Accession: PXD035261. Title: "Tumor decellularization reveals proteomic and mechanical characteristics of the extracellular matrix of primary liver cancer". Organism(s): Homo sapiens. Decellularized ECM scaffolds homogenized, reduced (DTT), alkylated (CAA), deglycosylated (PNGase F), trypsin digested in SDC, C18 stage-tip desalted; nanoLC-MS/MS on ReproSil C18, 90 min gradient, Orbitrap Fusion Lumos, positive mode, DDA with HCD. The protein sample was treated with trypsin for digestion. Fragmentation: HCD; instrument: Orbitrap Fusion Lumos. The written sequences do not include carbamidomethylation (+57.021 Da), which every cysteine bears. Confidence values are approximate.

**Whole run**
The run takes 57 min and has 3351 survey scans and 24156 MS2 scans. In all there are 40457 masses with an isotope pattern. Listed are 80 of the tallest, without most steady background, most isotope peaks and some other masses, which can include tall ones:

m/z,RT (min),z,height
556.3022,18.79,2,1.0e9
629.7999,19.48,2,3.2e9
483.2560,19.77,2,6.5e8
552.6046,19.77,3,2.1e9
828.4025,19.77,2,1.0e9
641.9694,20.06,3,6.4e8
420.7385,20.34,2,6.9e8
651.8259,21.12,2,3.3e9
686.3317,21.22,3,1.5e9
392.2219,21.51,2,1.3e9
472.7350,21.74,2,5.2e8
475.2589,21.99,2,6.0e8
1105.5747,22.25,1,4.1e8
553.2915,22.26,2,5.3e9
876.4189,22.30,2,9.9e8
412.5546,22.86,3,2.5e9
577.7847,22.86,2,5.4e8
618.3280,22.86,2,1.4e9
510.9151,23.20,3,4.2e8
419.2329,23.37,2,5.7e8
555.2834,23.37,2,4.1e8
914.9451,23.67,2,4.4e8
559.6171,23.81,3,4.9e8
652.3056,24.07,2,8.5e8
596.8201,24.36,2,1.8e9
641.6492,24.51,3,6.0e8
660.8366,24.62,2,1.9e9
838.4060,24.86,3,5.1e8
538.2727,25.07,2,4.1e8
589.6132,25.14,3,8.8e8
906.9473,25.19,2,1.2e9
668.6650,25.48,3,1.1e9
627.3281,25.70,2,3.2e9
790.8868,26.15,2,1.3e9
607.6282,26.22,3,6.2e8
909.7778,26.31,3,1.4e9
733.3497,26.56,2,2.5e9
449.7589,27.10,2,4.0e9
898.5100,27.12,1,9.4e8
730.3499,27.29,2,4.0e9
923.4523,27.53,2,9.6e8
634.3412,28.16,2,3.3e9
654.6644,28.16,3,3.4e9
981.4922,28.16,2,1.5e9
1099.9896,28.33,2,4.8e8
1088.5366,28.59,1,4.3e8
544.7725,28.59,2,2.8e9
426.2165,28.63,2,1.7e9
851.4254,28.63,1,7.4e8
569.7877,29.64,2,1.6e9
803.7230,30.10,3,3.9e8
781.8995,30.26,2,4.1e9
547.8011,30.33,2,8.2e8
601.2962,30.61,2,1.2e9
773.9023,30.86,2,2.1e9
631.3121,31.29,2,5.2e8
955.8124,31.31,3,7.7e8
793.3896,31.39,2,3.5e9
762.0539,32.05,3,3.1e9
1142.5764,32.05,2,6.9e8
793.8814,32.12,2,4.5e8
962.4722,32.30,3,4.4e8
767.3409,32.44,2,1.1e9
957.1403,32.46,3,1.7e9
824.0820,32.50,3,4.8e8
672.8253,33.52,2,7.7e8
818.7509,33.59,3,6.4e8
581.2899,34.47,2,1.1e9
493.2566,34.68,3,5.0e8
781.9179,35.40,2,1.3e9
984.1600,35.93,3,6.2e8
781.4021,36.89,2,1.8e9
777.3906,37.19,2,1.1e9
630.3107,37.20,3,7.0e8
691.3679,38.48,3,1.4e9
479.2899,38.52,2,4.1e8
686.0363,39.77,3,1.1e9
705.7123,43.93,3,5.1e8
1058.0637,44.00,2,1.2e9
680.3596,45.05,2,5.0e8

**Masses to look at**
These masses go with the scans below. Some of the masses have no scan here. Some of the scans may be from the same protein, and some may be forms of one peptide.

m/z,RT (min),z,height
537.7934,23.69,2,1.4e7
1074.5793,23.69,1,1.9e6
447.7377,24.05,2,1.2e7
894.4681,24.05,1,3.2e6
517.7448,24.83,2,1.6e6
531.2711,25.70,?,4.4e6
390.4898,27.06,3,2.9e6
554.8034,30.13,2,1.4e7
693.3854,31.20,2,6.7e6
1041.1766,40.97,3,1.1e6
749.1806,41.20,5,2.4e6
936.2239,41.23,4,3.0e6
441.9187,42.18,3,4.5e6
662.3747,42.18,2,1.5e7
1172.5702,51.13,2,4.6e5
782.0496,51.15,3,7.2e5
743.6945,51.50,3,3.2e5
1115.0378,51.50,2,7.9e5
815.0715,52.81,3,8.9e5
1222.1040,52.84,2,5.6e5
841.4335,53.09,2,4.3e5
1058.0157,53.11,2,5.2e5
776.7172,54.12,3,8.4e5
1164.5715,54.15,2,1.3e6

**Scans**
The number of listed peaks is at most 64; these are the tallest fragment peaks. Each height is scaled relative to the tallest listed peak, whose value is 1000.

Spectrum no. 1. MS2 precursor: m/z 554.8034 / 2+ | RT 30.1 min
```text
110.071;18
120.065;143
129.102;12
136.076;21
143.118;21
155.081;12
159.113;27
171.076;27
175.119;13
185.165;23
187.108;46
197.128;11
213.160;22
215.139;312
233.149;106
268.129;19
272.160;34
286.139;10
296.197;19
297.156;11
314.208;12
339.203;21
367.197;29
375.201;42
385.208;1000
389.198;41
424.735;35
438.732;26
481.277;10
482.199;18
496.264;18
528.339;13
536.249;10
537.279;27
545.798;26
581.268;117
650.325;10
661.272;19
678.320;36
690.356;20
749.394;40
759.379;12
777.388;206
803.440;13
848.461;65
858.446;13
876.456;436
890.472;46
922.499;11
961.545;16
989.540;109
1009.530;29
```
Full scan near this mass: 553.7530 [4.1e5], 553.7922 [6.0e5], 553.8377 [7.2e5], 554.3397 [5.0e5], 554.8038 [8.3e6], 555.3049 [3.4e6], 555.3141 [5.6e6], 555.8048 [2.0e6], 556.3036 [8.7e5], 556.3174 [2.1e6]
Fragment ions: {"110.07": "imm H", "120.07": "y1", "159.11": "a2", "185.17": "int VL-28", "187.11": "b2", "197.13": "int PV", "213.16": "int VL", "215.14": "y2-18", "233.15": "y2", "296.20": "int PVV", "297.16": "b3-18", "314.21": "y3-18", "389.20": "b7^2+", "438.73": "b8^2+", "482.20": "int SQEH", "496.26": "y9-18^2+", "528.34": "y5", "545.80": "precursor-18^2+", "581.27": "b5", "650.33": "a6", "678.32": "b6", "749.39": "a7", "759.38": "b7-18", "777.39": "b7", "848.46": "a8", "858.45": "b8-18", "876.46": "b8", "922.50": "y8", "961.55": "a9", "989.54": "b9", "1009.53": "y9"}
Top hit: VSQEHPVVLT
Posterior probability: 99%
Alternative assignments: nothing close

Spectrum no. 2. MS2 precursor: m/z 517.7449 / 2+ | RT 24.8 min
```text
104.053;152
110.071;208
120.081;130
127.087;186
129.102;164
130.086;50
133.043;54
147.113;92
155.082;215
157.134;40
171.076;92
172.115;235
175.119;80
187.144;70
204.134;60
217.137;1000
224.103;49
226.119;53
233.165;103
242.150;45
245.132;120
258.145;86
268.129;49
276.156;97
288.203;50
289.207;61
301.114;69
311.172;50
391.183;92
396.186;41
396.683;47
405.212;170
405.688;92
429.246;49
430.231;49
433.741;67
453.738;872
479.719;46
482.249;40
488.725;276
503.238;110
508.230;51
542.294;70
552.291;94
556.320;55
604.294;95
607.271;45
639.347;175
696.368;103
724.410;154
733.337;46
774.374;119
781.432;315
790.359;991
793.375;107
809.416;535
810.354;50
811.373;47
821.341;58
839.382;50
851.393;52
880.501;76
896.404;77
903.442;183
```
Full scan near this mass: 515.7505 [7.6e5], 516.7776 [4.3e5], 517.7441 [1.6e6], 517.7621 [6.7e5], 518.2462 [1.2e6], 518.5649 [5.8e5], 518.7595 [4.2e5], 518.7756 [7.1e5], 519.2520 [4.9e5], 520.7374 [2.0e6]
Fragment ions: {"104.05": "imm M", "129.10": "y1-18", "130.09": "y1-17", "147.11": "y1", "217.14": "a2", "245.13": "b2", "258.15": "y2-18", "276.16": "y2", "301.11": "int GEN", "391.18": "y3", "604.29": "y5", "733.34": "y6", "790.36": "y7", "903.44": "y8"}
Top hit: MIGENVDEK
Posterior probability: 99%
Alternative assignments: nothing close

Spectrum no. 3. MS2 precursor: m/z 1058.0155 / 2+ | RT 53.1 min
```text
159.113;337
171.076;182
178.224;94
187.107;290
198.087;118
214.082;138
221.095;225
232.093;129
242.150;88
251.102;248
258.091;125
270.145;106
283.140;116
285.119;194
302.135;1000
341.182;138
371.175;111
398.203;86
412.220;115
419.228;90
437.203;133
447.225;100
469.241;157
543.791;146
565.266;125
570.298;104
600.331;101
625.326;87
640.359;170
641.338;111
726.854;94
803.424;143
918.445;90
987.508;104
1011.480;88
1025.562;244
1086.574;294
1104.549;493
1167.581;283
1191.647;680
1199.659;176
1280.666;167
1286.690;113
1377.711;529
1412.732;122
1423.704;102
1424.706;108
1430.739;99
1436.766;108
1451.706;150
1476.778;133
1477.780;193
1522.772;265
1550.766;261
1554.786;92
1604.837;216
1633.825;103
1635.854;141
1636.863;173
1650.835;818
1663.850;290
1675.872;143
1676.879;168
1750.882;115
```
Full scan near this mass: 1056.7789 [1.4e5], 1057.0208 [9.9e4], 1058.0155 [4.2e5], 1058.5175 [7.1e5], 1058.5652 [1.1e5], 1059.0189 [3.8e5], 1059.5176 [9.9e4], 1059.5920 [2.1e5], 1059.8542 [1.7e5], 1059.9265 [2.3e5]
Fragment ions: {"159.11": "a2", "187.11": "b2", "214.08": "int SGS-18", "221.10": "y2", "232.09": "int SGS", "302.14": "b3", "371.18": "int PCL", "447.23": "int PSYV", "565.27": "y6", "640.36": "int PCLLR", "1011.48": "y10", "1104.55": "b9", "1167.58": "y11", "1280.67": "y12", "1423.70": "a12", "1424.71": "a12 M+1", "1451.71": "b12", "1522.77": "a13", "1550.77": "b13", "1635.85": "a14", "1636.86": "a14 M+1", "1650.84": "y15", "1663.85": "b14", "1750.88": "b15"}
Top hit: SVDYPCLLRPSYVLSGSAM
Posterior probability: 99%
Alternative assignments: nothing close

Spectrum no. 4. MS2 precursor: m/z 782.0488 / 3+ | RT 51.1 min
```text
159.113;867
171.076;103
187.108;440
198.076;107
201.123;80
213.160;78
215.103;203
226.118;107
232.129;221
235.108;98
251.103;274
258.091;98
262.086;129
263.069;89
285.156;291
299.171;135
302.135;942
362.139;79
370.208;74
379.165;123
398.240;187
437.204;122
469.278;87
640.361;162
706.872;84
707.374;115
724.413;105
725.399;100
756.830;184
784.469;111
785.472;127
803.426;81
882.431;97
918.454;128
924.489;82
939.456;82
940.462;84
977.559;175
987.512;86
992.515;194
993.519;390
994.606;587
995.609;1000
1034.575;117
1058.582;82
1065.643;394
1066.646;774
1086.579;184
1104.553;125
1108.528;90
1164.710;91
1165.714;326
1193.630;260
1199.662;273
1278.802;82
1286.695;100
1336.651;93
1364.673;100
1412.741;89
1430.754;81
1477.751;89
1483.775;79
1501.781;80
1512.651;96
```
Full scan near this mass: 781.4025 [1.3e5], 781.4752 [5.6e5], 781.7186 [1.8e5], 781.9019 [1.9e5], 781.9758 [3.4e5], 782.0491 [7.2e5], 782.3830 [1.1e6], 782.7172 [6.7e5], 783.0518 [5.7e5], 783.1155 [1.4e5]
Relative to scan 3, the neutral mass is about 229.11 Da heavier. Shared peaks include scan 3's b2, b3 and b9.
Fragment ions: {"159.11": "a2", "187.11": "b2", "215.10": "y2-17", "232.13": "y2", "302.14": "b3", "362.14": "y3-17", "379.17": "y3", "640.36": "int PCLLR", "803.43": "y15-17^2+", "939.46": "b17-17^2+", "1104.55": "b9"}
Top hit: SVDYPCLLRPSYVLSGSAM(ox)NV
Posterior probability: 90%
Alternative assignments: nothing close

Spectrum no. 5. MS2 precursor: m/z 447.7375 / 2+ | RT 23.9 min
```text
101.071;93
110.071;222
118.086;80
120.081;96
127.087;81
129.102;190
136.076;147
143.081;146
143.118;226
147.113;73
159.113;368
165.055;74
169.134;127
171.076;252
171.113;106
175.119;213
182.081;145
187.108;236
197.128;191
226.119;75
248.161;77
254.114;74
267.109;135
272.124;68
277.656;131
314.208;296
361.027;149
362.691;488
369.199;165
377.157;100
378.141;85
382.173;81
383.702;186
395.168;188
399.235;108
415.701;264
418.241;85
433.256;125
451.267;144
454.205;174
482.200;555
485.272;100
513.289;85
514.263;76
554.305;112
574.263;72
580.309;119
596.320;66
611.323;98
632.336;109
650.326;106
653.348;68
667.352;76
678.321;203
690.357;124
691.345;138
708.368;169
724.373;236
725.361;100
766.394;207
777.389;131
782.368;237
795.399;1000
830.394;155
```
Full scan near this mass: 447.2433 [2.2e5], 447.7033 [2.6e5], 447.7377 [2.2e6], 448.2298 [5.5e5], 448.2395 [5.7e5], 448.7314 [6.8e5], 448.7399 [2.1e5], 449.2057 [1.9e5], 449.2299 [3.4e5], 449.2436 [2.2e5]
Against scan 1, this peptide measures about 214.13 Da lighter. Recurring here: that scan's b2, b6 and b7. Moved by the same mass: scan 1's y5 to 314.21 (y3 here), y8 to 708.37 (y6 here), y9 to 795.40 (y7 here).
Fragment ions: {"101.07": "imm Q", "110.07": "imm H", "118.09": "y1", "159.11": "a2", "187.11": "b2", "314.21": "y3", "377.16": "int QEH-18", "395.17": "int QEH", "433.26": "y4-18", "451.27": "y4", "482.20": "int SQEH", "580.31": "y5", "650.33": "a6", "678.32": "b6", "690.36": "y6-18", "691.35": "y6-17", "708.37": "y6", "777.39": "b7", "795.40": "y7"}
Top hit: VSQEHPVV
Posterior probability: 99%
Alternative assignments: nothing close

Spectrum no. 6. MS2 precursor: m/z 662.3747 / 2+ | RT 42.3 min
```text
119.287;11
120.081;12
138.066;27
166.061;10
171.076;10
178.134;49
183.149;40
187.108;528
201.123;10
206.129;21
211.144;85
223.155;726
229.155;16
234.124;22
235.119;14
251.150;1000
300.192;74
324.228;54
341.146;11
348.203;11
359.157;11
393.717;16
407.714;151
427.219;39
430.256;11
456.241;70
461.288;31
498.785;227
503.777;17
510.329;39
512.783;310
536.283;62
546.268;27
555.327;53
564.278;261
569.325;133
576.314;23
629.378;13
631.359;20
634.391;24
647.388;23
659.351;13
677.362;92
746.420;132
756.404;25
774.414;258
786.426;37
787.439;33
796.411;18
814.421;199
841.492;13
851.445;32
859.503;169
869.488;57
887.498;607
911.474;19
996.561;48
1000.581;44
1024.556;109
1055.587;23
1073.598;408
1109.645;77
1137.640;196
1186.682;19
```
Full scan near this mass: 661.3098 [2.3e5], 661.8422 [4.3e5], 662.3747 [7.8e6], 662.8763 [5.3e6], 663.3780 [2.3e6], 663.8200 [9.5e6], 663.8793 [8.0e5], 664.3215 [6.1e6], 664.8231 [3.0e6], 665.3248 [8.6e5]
Fragment ions: {"183.15": "int LP-28", "187.11": "y2", "211.14": "int LP", "223.16": "a2", "235.12": "int HP", "251.15": "b2", "300.19": "y3", "324.23": "int PII", "348.20": "b3", "407.71": "b7^2+", "427.22": "int PTLD", "456.24": "b8^2+", "461.29": "int HPII", "503.78": "b9-18^2+", "510.33": "y5", "512.78": "b9^2+", "564.28": "int PTLDH", "569.33": "b10^2+", "647.39": "y6", "659.35": "b6-18", "677.36": "b6", "786.43": "a7", "796.41": "b7-18", "814.42": "b7", "911.47": "b8", "996.56": "a9", "1024.56": "b9", "1055.59": "y10-18", "1073.60": "y10", "1109.65": "a10", "1137.64": "b10", "1186.68": "y11"}
Top hit: HLPTLDHPIIPA
Posterior probability: 90%
Alternative assignments: HLPTDLHPIIPA (5%)
The peaks leave doubt about the order of one residue pair.

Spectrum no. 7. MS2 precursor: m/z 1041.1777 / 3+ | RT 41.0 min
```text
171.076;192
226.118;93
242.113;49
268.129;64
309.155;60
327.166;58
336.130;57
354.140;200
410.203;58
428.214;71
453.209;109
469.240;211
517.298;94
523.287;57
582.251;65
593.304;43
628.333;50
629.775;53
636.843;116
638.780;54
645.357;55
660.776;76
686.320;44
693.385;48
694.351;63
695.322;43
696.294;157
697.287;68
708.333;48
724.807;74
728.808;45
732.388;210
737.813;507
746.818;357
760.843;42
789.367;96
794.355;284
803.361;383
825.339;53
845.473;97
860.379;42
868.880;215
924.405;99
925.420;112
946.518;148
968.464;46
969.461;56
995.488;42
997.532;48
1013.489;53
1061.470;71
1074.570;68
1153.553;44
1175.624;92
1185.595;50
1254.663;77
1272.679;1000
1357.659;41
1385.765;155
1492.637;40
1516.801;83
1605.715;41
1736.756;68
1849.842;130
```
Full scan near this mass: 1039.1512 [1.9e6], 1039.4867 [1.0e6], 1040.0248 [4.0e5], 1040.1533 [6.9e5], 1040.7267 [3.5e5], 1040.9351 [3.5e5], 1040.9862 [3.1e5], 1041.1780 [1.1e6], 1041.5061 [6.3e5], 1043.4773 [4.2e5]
Fragment ions: {"309.16": "int PTQ-18", "327.17": "int PTQ", "336.13": "b3-18", "354.14": "b3", "428.21": "int PTQT", "453.21": "b4", "517.30": "y5", "582.25": "b5", "628.33": "y6-17", "636.84": "y12^2+", "645.36": "y6", "660.78": "b13^2+", "693.39": "y13^2+", "696.29": "b14^2+", "732.39": "y7", "737.81": "b15-18^2+", "746.82": "b15^2+", "794.36": "b16-18^2+", "803.36": "b16^2+", "825.34": "b8", "845.47": "y8", "868.88": "b17^2+", "924.41": "b9", "925.42": "b18^2+", "946.52": "y9", "1061.47": "b10", "1074.57": "y10", "1175.62": "y11", "1254.66": "y12-18", "1272.68": "y12", "1385.77": "y13", "1492.64": "b15", "1516.80": "y14", "1605.72": "b16", "1736.76": "b17", "1849.84": "b18"}
Top hit: SEHVEDAGVHSGDATLMLPTQTISQGAIEK
Posterior probability: 99%
Alternative assignments: nothing close

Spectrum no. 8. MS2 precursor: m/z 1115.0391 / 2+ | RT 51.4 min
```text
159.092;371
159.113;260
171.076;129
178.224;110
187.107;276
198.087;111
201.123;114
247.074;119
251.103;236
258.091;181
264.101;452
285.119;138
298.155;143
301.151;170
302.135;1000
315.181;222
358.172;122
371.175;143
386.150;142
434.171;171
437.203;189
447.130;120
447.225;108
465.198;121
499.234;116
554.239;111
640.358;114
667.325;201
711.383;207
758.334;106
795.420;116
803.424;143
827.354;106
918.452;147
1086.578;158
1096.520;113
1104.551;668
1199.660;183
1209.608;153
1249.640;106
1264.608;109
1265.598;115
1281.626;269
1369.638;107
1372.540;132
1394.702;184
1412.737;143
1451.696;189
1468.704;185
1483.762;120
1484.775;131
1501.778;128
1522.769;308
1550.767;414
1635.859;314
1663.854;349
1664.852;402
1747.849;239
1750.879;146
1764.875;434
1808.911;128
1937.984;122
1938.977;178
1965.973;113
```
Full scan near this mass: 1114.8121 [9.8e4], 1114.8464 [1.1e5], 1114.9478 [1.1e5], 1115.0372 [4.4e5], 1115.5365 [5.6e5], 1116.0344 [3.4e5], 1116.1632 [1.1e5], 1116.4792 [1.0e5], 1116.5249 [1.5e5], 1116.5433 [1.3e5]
Relative to scan 3, the neutral mass is about 114.05 Da heavier. Recurring here: scan 3's b2, b3, b9, b12, b13, b14 and b15. Moved by the same mass: that scan's y11 to 1281.63 (y12 here), y12 to 1394.70 (y13 here), y15 to 1764.88 (y16 here).
Fragment ions: {"159.11": "a2", "187.11": "b2", "201.12": "int LS", "247.07": "y2-17", "251.10": "int SY", "258.09": "int PC", "264.10": "y2", "302.14": "b3", "371.18": "int PCL", "437.20": "a4", "447.23": "int PSYV", "465.20": "b4", "640.36": "int PCLLR", "1104.55": "b9", "1264.61": "y12-17", "1281.63": "y12", "1394.70": "y13", "1451.70": "b12", "1522.77": "a13", "1550.77": "b13", "1635.86": "a14", "1663.85": "b14", "1664.85": "b14 M+1", "1747.85": "y16-17", "1750.88": "b15", "1764.88": "y16", "1937.98": "a18", "1938.98": "a18 M+1", "1965.97": "b18"}
Top hit: SVDYPCLLRPSYVLSGSAMN
Posterior probability: 99%
Alternative assignments: nothing close

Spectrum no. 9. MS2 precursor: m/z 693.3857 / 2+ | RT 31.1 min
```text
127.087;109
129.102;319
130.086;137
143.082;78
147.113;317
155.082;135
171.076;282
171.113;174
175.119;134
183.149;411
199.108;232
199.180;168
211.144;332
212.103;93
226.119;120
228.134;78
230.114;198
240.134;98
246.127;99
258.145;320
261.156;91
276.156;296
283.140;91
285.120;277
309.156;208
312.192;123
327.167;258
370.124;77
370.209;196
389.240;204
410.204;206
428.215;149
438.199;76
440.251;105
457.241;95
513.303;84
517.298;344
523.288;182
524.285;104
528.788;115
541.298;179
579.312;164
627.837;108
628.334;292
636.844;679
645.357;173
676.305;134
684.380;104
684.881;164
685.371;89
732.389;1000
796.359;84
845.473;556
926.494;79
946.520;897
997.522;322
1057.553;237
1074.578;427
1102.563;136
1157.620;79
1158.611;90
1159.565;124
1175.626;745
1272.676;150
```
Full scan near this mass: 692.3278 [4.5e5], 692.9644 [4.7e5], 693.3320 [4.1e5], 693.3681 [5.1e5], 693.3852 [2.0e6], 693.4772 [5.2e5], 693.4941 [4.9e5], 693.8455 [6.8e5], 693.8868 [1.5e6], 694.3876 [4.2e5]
Compared with scan 7, the neutral mass is about 1735.75 Da lighter. The peaks in common include scan 7's y6, y7, y8, y9, y10, y11, y12 and y12^2+.
Fragment ions: {"129.10": "y1-18", "130.09": "y1-17", "147.11": "y1", "171.11": "int PT-28", "183.15": "a2", "199.11": "int PT", "211.14": "b2", "212.10": "int TQ-18", "230.11": "int TQ", "258.15": "y2-18", "276.16": "y2", "309.16": "int PTQ-18", "312.19": "b3", "327.17": "int PTQ", "370.21": "int QGAI", "389.24": "y3", "428.22": "int PTQT", "440.25": "b4", "513.30": "a5", "517.30": "y5", "523.29": "b5-18", "528.79": "y10-18^2+", "541.30": "b5", "579.31": "y11-18^2+", "627.84": "y12-18^2+", "628.33": "y6-17", "636.84": "y12^2+", "645.36": "y6", "684.38": "precursor-18^2+", "684.88": "precursor-18^2+ M+1", "732.39": "y7", "845.47": "y8", "926.49": "b9", "946.52": "y9", "1057.55": "y10-17", "1074.58": "y10", "1157.62": "y11-18", "1158.61": "y11-17", "1175.63": "y11", "1272.68": "y12"}
Top hit: LPTQTISQGAIEK
Posterior probability: 99%
Alternative assignments: nothing close

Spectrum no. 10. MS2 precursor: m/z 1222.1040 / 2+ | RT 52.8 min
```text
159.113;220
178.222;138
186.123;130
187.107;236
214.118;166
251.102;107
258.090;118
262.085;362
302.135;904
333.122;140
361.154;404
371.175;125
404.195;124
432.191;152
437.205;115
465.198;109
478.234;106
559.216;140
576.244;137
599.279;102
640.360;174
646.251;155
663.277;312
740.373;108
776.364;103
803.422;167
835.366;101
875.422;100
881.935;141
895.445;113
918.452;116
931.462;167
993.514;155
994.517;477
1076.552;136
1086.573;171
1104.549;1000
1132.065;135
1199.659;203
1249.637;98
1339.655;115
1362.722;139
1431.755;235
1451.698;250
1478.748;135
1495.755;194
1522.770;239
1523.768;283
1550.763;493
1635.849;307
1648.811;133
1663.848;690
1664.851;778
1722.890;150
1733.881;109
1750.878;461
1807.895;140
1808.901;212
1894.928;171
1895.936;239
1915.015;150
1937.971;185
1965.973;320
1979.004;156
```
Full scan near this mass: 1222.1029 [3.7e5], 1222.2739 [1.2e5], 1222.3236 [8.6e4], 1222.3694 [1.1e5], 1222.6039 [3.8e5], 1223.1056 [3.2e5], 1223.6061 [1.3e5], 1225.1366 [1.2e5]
Compared with scan 4, this peptide measures about 99.07 Da heavier. Shared peaks include that scan's b2, b3 and b9. Moved by the same mass: that scan's y3 to 478.23 (y4 here).
Fragment ions: {"159.11": "a2", "186.12": "int NV-28", "187.11": "b2", "214.12": "int NV", "251.10": "int SY", "258.09": "int PC", "262.09": "int M(ox)N", "302.14": "b3", "333.12": "int AM(ox)N", "361.15": "int M(ox)NV", "371.18": "int PCL", "432.19": "int AM(ox)NV", "437.21": "a4", "465.20": "b4", "478.23": "y4", "640.36": "int PCLLR", "835.37": "b7", "875.42": "y9-18", "895.45": "b16-18^2+", "1076.55": "a9", "1104.55": "b9", "1339.66": "y13", "1431.76": "y14-64", "1451.70": "b12", "1495.76": "y14", "1522.77": "a13", "1523.77": "a13 M+1", "1550.76": "b13", "1635.85": "a14", "1663.85": "b14", "1664.85": "b14 M+1", "1722.89": "a15", "1750.88": "b15", "1807.90": "b16", "1808.90": "b16 M+1", "1894.93": "b17", "1895.94": "b17 M+1", "1915.02": "y18-64", "1937.97": "a18", "1965.97": "b18", "1979.00": "y18"}
Top hit: SVDYPCLLRPSYVLSGSAM(ox)NVV
Posterior probability: 99%
Alternative assignments: nothing close

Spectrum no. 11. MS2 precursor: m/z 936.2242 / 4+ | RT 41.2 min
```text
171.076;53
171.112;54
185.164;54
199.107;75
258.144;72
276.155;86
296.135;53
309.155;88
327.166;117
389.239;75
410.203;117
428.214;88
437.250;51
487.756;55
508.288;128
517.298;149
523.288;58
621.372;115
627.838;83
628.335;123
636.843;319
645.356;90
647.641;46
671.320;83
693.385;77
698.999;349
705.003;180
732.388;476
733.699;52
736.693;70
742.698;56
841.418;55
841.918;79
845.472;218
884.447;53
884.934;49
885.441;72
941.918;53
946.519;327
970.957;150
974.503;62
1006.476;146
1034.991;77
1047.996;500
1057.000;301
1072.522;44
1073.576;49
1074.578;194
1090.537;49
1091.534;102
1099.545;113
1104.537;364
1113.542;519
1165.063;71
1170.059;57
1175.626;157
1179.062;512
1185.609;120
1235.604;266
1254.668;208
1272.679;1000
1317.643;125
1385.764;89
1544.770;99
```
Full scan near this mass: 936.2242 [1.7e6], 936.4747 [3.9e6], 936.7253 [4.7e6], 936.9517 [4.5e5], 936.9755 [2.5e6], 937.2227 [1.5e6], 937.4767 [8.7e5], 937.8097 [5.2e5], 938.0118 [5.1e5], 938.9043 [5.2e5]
Relative to scan 7, this peptide measures about 620.36 Da heavier. Recurring here: scan 7's y8, y9, y10, y11, y12, y12^2+, y13 and y13^2+. Moved by the same mass, divided by the ion's charge: scan 7's b3 to 974.50 (b9 here), b4 to 1073.58 (b10 here), b9 to 1544.77 (b15 here), b13^2+ to 970.96 (b19^2+ here), b14^2+ to 1006.48 (b20^2+ here).
Fragment ions: {"171.11": "int PT-28", "185.16": "a2", "199.11": "int PT", "258.14": "y2-18", "276.16": "y2", "296.14": "int SHA", "309.16": "int PTQ-18", "327.17": "int PTQ", "389.24": "y3", "428.21": "int PTQT", "437.25": "b4", "487.76": "b9^2+", "508.29": "b5", "517.30": "y5", "621.37": "b6", "627.84": "y12-18^2+", "628.34": "y6-17", "636.84": "y12^2+", "645.36": "y6", "647.64": "b19^3+", "671.32": "b20^3+", "693.39": "y13^2+", "705.00": "b21^3+", "732.39": "y7", "742.70": "b22^3+", "841.42": "b16^2+", "841.92": "b16^2+ M+1", "845.47": "y8", "884.93": "b17^2+", "885.44": "b17^2+ M+1", "946.52": "y9", "970.96": "b19^2+", "974.50": "b9", "1006.48": "b20^2+", "1048.00": "b21-18^2+", "1057.00": "b21^2+", "1073.58": "b10", "1074.58": "y10", "1104.54": "b22-18^2+", "1113.54": "b22^2+", "1170.06": "b23-18^2+", "1175.63": "y11", "1179.06": "b23^2+", "1235.60": "b24^2+", "1254.67": "y12-18", "1272.68": "y12", "1317.64": "b12", "1385.76": "y13", "1544.77": "b15"}
Top hit: VISHAISEHVEDAGVHSGDATLMLPTQTISQGAIEK
Posterior probability: 99%
Alternative assignments: nothing close

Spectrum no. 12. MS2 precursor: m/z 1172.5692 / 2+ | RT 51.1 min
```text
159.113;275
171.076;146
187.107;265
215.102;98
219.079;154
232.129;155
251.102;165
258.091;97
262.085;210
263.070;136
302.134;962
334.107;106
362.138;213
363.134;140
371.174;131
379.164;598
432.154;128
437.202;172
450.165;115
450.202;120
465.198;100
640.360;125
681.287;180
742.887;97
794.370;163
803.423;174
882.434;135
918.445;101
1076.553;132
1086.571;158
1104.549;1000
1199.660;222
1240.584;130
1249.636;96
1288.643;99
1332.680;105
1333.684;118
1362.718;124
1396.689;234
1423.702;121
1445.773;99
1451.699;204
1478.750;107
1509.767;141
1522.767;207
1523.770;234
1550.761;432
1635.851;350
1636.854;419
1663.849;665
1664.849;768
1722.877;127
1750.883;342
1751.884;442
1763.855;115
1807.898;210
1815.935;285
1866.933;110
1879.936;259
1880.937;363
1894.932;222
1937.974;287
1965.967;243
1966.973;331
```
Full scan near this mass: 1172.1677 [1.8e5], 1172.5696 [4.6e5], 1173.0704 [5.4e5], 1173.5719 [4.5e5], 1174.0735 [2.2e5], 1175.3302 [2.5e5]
The same neutral mass as scan 4, in a different charge state and at about the same time. The peaks in common include that scan's b2, b3, b9, y2 and y3.
Fragment ions: {"159.11": "a2", "187.11": "b2", "215.10": "y2-17", "219.08": "int AM(ox)", "232.13": "y2", "251.10": "int SY", "258.09": "int PC", "262.09": "int M(ox)N", "302.13": "b3", "362.14": "y3-17", "363.13": "int GSAM(ox)", "371.17": "int PCL", "379.16": "y3", "437.20": "a4", "450.20": "y4", "465.20": "b4", "640.36": "int PCLLR", "681.29": "y7", "794.37": "y8", "803.42": "y15-17^2+", "1076.55": "a9", "1104.55": "b9", "1240.58": "y12", "1288.64": "b11", "1332.68": "y13-64", "1333.68": "y13-64 M+1", "1396.69": "y13", "1423.70": "a12", "1445.77": "y14-64", "1451.70": "b12", "1509.77": "y14", "1522.77": "a13", "1523.77": "a13 M+1", "1550.76": "b13", "1635.85": "a14", "1636.85": "a14 M+1", "1663.85": "b14", "1664.85": "b14 M+1", "1722.88": "a15", "1750.88": "b15", "1751.88": "b15 M+1", "1807.90": "b16", "1815.94": "y17-64", "1866.93": "a17", "1879.94": "y17", "1880.94": "y17 M+1", "1894.93": "b17", "1937.97": "a18", "1965.97": "b18", "1966.97": "b18 M+1"}
Top hit: SVDYPCLLRPSYVLSGSAM(ox)NV
Posterior probability: 99%
Alternative assignments: nothing close

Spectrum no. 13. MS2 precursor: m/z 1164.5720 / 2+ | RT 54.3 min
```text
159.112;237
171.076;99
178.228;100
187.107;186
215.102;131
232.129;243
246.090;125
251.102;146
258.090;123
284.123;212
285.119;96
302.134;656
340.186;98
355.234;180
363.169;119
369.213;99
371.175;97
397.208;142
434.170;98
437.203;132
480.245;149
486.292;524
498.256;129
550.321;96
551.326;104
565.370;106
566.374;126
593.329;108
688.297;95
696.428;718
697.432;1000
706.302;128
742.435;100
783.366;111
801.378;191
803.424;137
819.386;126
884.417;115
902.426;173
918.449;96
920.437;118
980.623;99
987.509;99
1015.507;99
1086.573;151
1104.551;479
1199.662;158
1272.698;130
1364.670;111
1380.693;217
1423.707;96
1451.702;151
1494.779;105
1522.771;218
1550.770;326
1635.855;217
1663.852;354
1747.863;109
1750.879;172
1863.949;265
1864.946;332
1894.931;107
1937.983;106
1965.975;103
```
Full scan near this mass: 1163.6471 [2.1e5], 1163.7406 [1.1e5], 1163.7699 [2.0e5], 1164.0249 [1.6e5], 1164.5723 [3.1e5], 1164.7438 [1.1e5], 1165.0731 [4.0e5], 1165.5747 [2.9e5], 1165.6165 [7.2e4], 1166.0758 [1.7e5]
Compared with scan 12, this peptide measures about 15.99 Da lighter. Shared peaks include that scan's b9, b12, b13, b14, b15, b17, b18 and y2. Shifted by that mass: scan 12's y3 to 363.17, y13 to 1380.69, y17 to 1863.95.
Fragment ions: {"159.11": "a2", "187.11": "b2", "215.10": "y2-17", "232.13": "y2", "284.12": "b3-18", "302.13": "b3", "363.17": "y3", "371.18": "int PCL", "1104.55": "b9", "1380.69": "y13", "1423.71": "a12", "1451.70": "b12", "1522.77": "a13", "1550.77": "b13", "1635.86": "a14", "1663.85": "b14", "1750.88": "b15", "1863.95": "y17", "1864.95": "y17 M+1", "1894.93": "b17", "1937.98": "a18", "1965.98": "b18"}
Top hit: SVDYPCLLRPSYVLSGSAMNV
Posterior probability: 99%
Alternative assignments: nothing close

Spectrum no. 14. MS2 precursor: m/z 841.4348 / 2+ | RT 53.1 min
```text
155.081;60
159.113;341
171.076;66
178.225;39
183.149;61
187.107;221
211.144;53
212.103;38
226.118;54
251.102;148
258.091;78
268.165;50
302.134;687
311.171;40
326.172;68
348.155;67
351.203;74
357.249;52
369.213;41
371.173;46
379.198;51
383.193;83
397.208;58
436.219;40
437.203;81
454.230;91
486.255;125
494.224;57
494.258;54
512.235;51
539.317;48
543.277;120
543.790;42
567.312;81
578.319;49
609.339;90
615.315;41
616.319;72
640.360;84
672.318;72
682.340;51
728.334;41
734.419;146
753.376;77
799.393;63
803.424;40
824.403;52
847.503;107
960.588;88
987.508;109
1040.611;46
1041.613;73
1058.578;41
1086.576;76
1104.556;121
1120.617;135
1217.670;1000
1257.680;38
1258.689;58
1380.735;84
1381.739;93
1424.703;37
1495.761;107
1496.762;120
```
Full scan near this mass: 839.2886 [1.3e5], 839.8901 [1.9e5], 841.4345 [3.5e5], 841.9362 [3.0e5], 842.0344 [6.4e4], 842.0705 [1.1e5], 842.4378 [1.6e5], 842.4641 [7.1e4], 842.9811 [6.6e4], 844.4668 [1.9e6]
Relative to scan 3, the neutral mass is about 433.16 Da lighter. The two peak together, so the shorter may have broken off the longer in the ion source. Recurring here: that scan's b2, b3 and b9. Shifted by that mass: scan 3's y10 to 578.32 (y5 here), y11 to 734.42 (y6 here), y12 to 847.50 (y7 here), y15 to 1217.67 (y10 here).
Fragment ions: {"159.11": "a2", "187.11": "b2", "251.10": "int SY", "258.09": "int PC", "302.13": "b3", "348.16": "int PSY", "371.17": "int PCL", "578.32": "y5", "609.34": "y10^2+", "640.36": "int PCLLR", "734.42": "y6", "847.50": "y7", "960.59": "y8", "1104.56": "b9", "1120.62": "y9", "1217.67": "y10", "1380.74": "y11", "1381.74": "y11 M+1", "1495.76": "y12", "1496.76": "y12 M+1"}
Top hit: SVDYPCLLRPSYVL
Posterior probability: 99%
Alternative assignments: nothing close

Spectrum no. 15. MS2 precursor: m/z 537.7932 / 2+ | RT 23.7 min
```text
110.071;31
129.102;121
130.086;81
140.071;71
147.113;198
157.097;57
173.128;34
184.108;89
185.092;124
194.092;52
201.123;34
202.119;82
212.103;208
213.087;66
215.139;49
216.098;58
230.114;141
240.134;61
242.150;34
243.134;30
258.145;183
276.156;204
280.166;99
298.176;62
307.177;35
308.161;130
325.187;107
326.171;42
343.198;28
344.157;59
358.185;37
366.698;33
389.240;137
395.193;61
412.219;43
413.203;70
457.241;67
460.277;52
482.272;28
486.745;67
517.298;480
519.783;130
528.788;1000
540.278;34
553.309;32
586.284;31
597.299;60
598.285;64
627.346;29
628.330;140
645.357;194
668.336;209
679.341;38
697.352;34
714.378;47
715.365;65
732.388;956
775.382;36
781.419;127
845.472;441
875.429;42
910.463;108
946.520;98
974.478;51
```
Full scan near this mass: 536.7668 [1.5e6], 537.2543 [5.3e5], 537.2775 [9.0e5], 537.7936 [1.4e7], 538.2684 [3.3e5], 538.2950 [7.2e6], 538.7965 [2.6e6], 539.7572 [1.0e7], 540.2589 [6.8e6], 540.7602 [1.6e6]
Compared with scan 9, the neutral mass is about 311.19 Da lighter. Shared peaks include that scan's y1, y2, y3, y5, y6, y7, y8 and y9. Shifted by that mass: that scan's b5 to 230.11 (b2 here).
Fragment ions: {"129.10": "y1-18", "130.09": "y1-17", "147.11": "y1", "173.13": "int IS-28", "201.12": "int IS", "202.12": "a2", "212.10": "b2-18", "213.09": "b2-17", "215.14": "int TI", "216.10": "int SQ", "230.11": "b2", "242.15": "int GAI", "243.13": "int IE", "258.15": "y2-18", "276.16": "y2", "325.19": "b3-18", "326.17": "b3-17", "343.20": "b3", "344.16": "int SQGA", "358.19": "y7-17^2+", "366.70": "y7^2+", "389.24": "y3", "412.22": "b4-18", "413.20": "b4-17", "460.28": "y4", "517.30": "y5", "528.79": "precursor-18^2+", "540.28": "b5-18", "597.30": "b6-18", "598.29": "b6-17", "627.35": "y6-18", "628.33": "y6-17", "645.36": "y6", "668.34": "b7-18", "714.38": "y7-18", "715.37": "y7-17", "732.39": "y7", "781.42": "b8-18", "845.47": "y8", "910.46": "b9-18", "946.52": "y9"}
Top hit: QTISQGAIEK
Posterior probability: 99%
Alternative assignments: nothing close

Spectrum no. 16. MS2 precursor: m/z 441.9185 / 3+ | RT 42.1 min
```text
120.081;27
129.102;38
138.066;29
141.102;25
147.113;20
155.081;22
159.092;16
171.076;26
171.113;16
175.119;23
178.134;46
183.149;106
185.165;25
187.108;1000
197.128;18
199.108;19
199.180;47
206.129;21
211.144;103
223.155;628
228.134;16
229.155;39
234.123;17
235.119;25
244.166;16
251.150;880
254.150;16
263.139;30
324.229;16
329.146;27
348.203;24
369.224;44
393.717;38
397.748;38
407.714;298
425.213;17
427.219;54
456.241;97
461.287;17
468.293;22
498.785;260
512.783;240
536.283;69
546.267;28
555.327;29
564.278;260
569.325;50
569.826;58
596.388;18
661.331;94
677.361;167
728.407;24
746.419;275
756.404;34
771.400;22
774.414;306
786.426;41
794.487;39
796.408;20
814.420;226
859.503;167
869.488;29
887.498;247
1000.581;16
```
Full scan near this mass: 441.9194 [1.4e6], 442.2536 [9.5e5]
Same neutral mass as scan 6, at another charge and at about the same time. Recurring here: that scan's b3, b6, b7, b7^2+, b8^2+, b9^2+, b10^2+ and y2.
Fragment ions: {"171.11": "int PT-28", "183.15": "int LP-28", "187.11": "y2", "199.11": "int PT", "211.14": "int LP", "223.16": "a2", "235.12": "int HP", "251.15": "b2", "324.23": "int PII", "348.20": "b3", "407.71": "b7^2+", "427.22": "int PTLD", "456.24": "b8^2+", "461.29": "int HPII", "512.78": "b9^2+", "564.28": "int PTLDH", "569.33": "b10^2+", "569.83": "b10^2+ M+1", "661.33": "int PTLDHP", "677.36": "b6", "786.43": "a7", "796.41": "b7-18", "814.42": "b7"}
Top hit: HLPTLDHPIIPA
Posterior probability: 95%
Alternative assignments: nothing close

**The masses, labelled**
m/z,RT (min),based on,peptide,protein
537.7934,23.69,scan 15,QTISQGAIEK,CPS1
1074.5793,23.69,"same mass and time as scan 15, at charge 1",QTISQGAIEK,CPS1
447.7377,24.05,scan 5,VSQEHPVV,CPS1
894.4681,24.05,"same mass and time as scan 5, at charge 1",VSQEHPVV,CPS1
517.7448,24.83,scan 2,MIGENVDEK,CPS1
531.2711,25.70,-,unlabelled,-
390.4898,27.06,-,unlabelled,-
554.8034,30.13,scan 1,VSQEHPVVLT,CPS1
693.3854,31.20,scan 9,LPTQTISQGAIEK,CPS1
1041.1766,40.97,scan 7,SEHVEDAGVHSGDATLMLPTQTISQGAIEK,CPS1
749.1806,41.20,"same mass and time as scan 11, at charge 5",VISHAISEHVEDAGVHSGDATLMLPTQTISQGAIEK,CPS1
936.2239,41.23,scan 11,VISHAISEHVEDAGVHSGDATLMLPTQTISQGAIEK,CPS1
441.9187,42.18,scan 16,HLPTLDHPIIPA,CPS1
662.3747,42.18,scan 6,HLPTLDHPIIPA,CPS1
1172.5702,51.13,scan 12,SVDYPCLLRPSYVLSGSAM(ox)NV,CPS1
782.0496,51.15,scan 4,SVDYPCLLRPSYVLSGSAM(ox)NV,CPS1
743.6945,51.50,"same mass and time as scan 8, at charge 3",SVDYPCLLRPSYVLSGSAMN,CPS1
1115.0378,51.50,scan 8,SVDYPCLLRPSYVLSGSAMN,CPS1
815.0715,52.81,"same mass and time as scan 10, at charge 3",SVDYPCLLRPSYVLSGSAM(ox)NVV,CPS1
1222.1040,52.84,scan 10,SVDYPCLLRPSYVLSGSAM(ox)NVV,CPS1
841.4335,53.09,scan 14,SVDYPCLLRPSYVL,CPS1
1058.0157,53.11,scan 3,SVDYPCLLRPSYVLSGSAM,CPS1
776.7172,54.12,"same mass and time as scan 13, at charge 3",SVDYPCLLRPSYVLSGSAMNV,CPS1
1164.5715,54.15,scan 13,SVDYPCLLRPSYVLSGSAMNV,CPS1

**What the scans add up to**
- Scans 1, 2, 3, 4, 5, 6, 7, 8, 9, 10, 11, 12, 13, 14, 15 and 16: 13 peptides of Carbamoyl-phosphate synthase [ammonia], mitochondrial (CPS1, P31327). These scans cover residues 1121-1142, 1158-1167, 1187-1222 and 1283-1303 of its 1500 residues.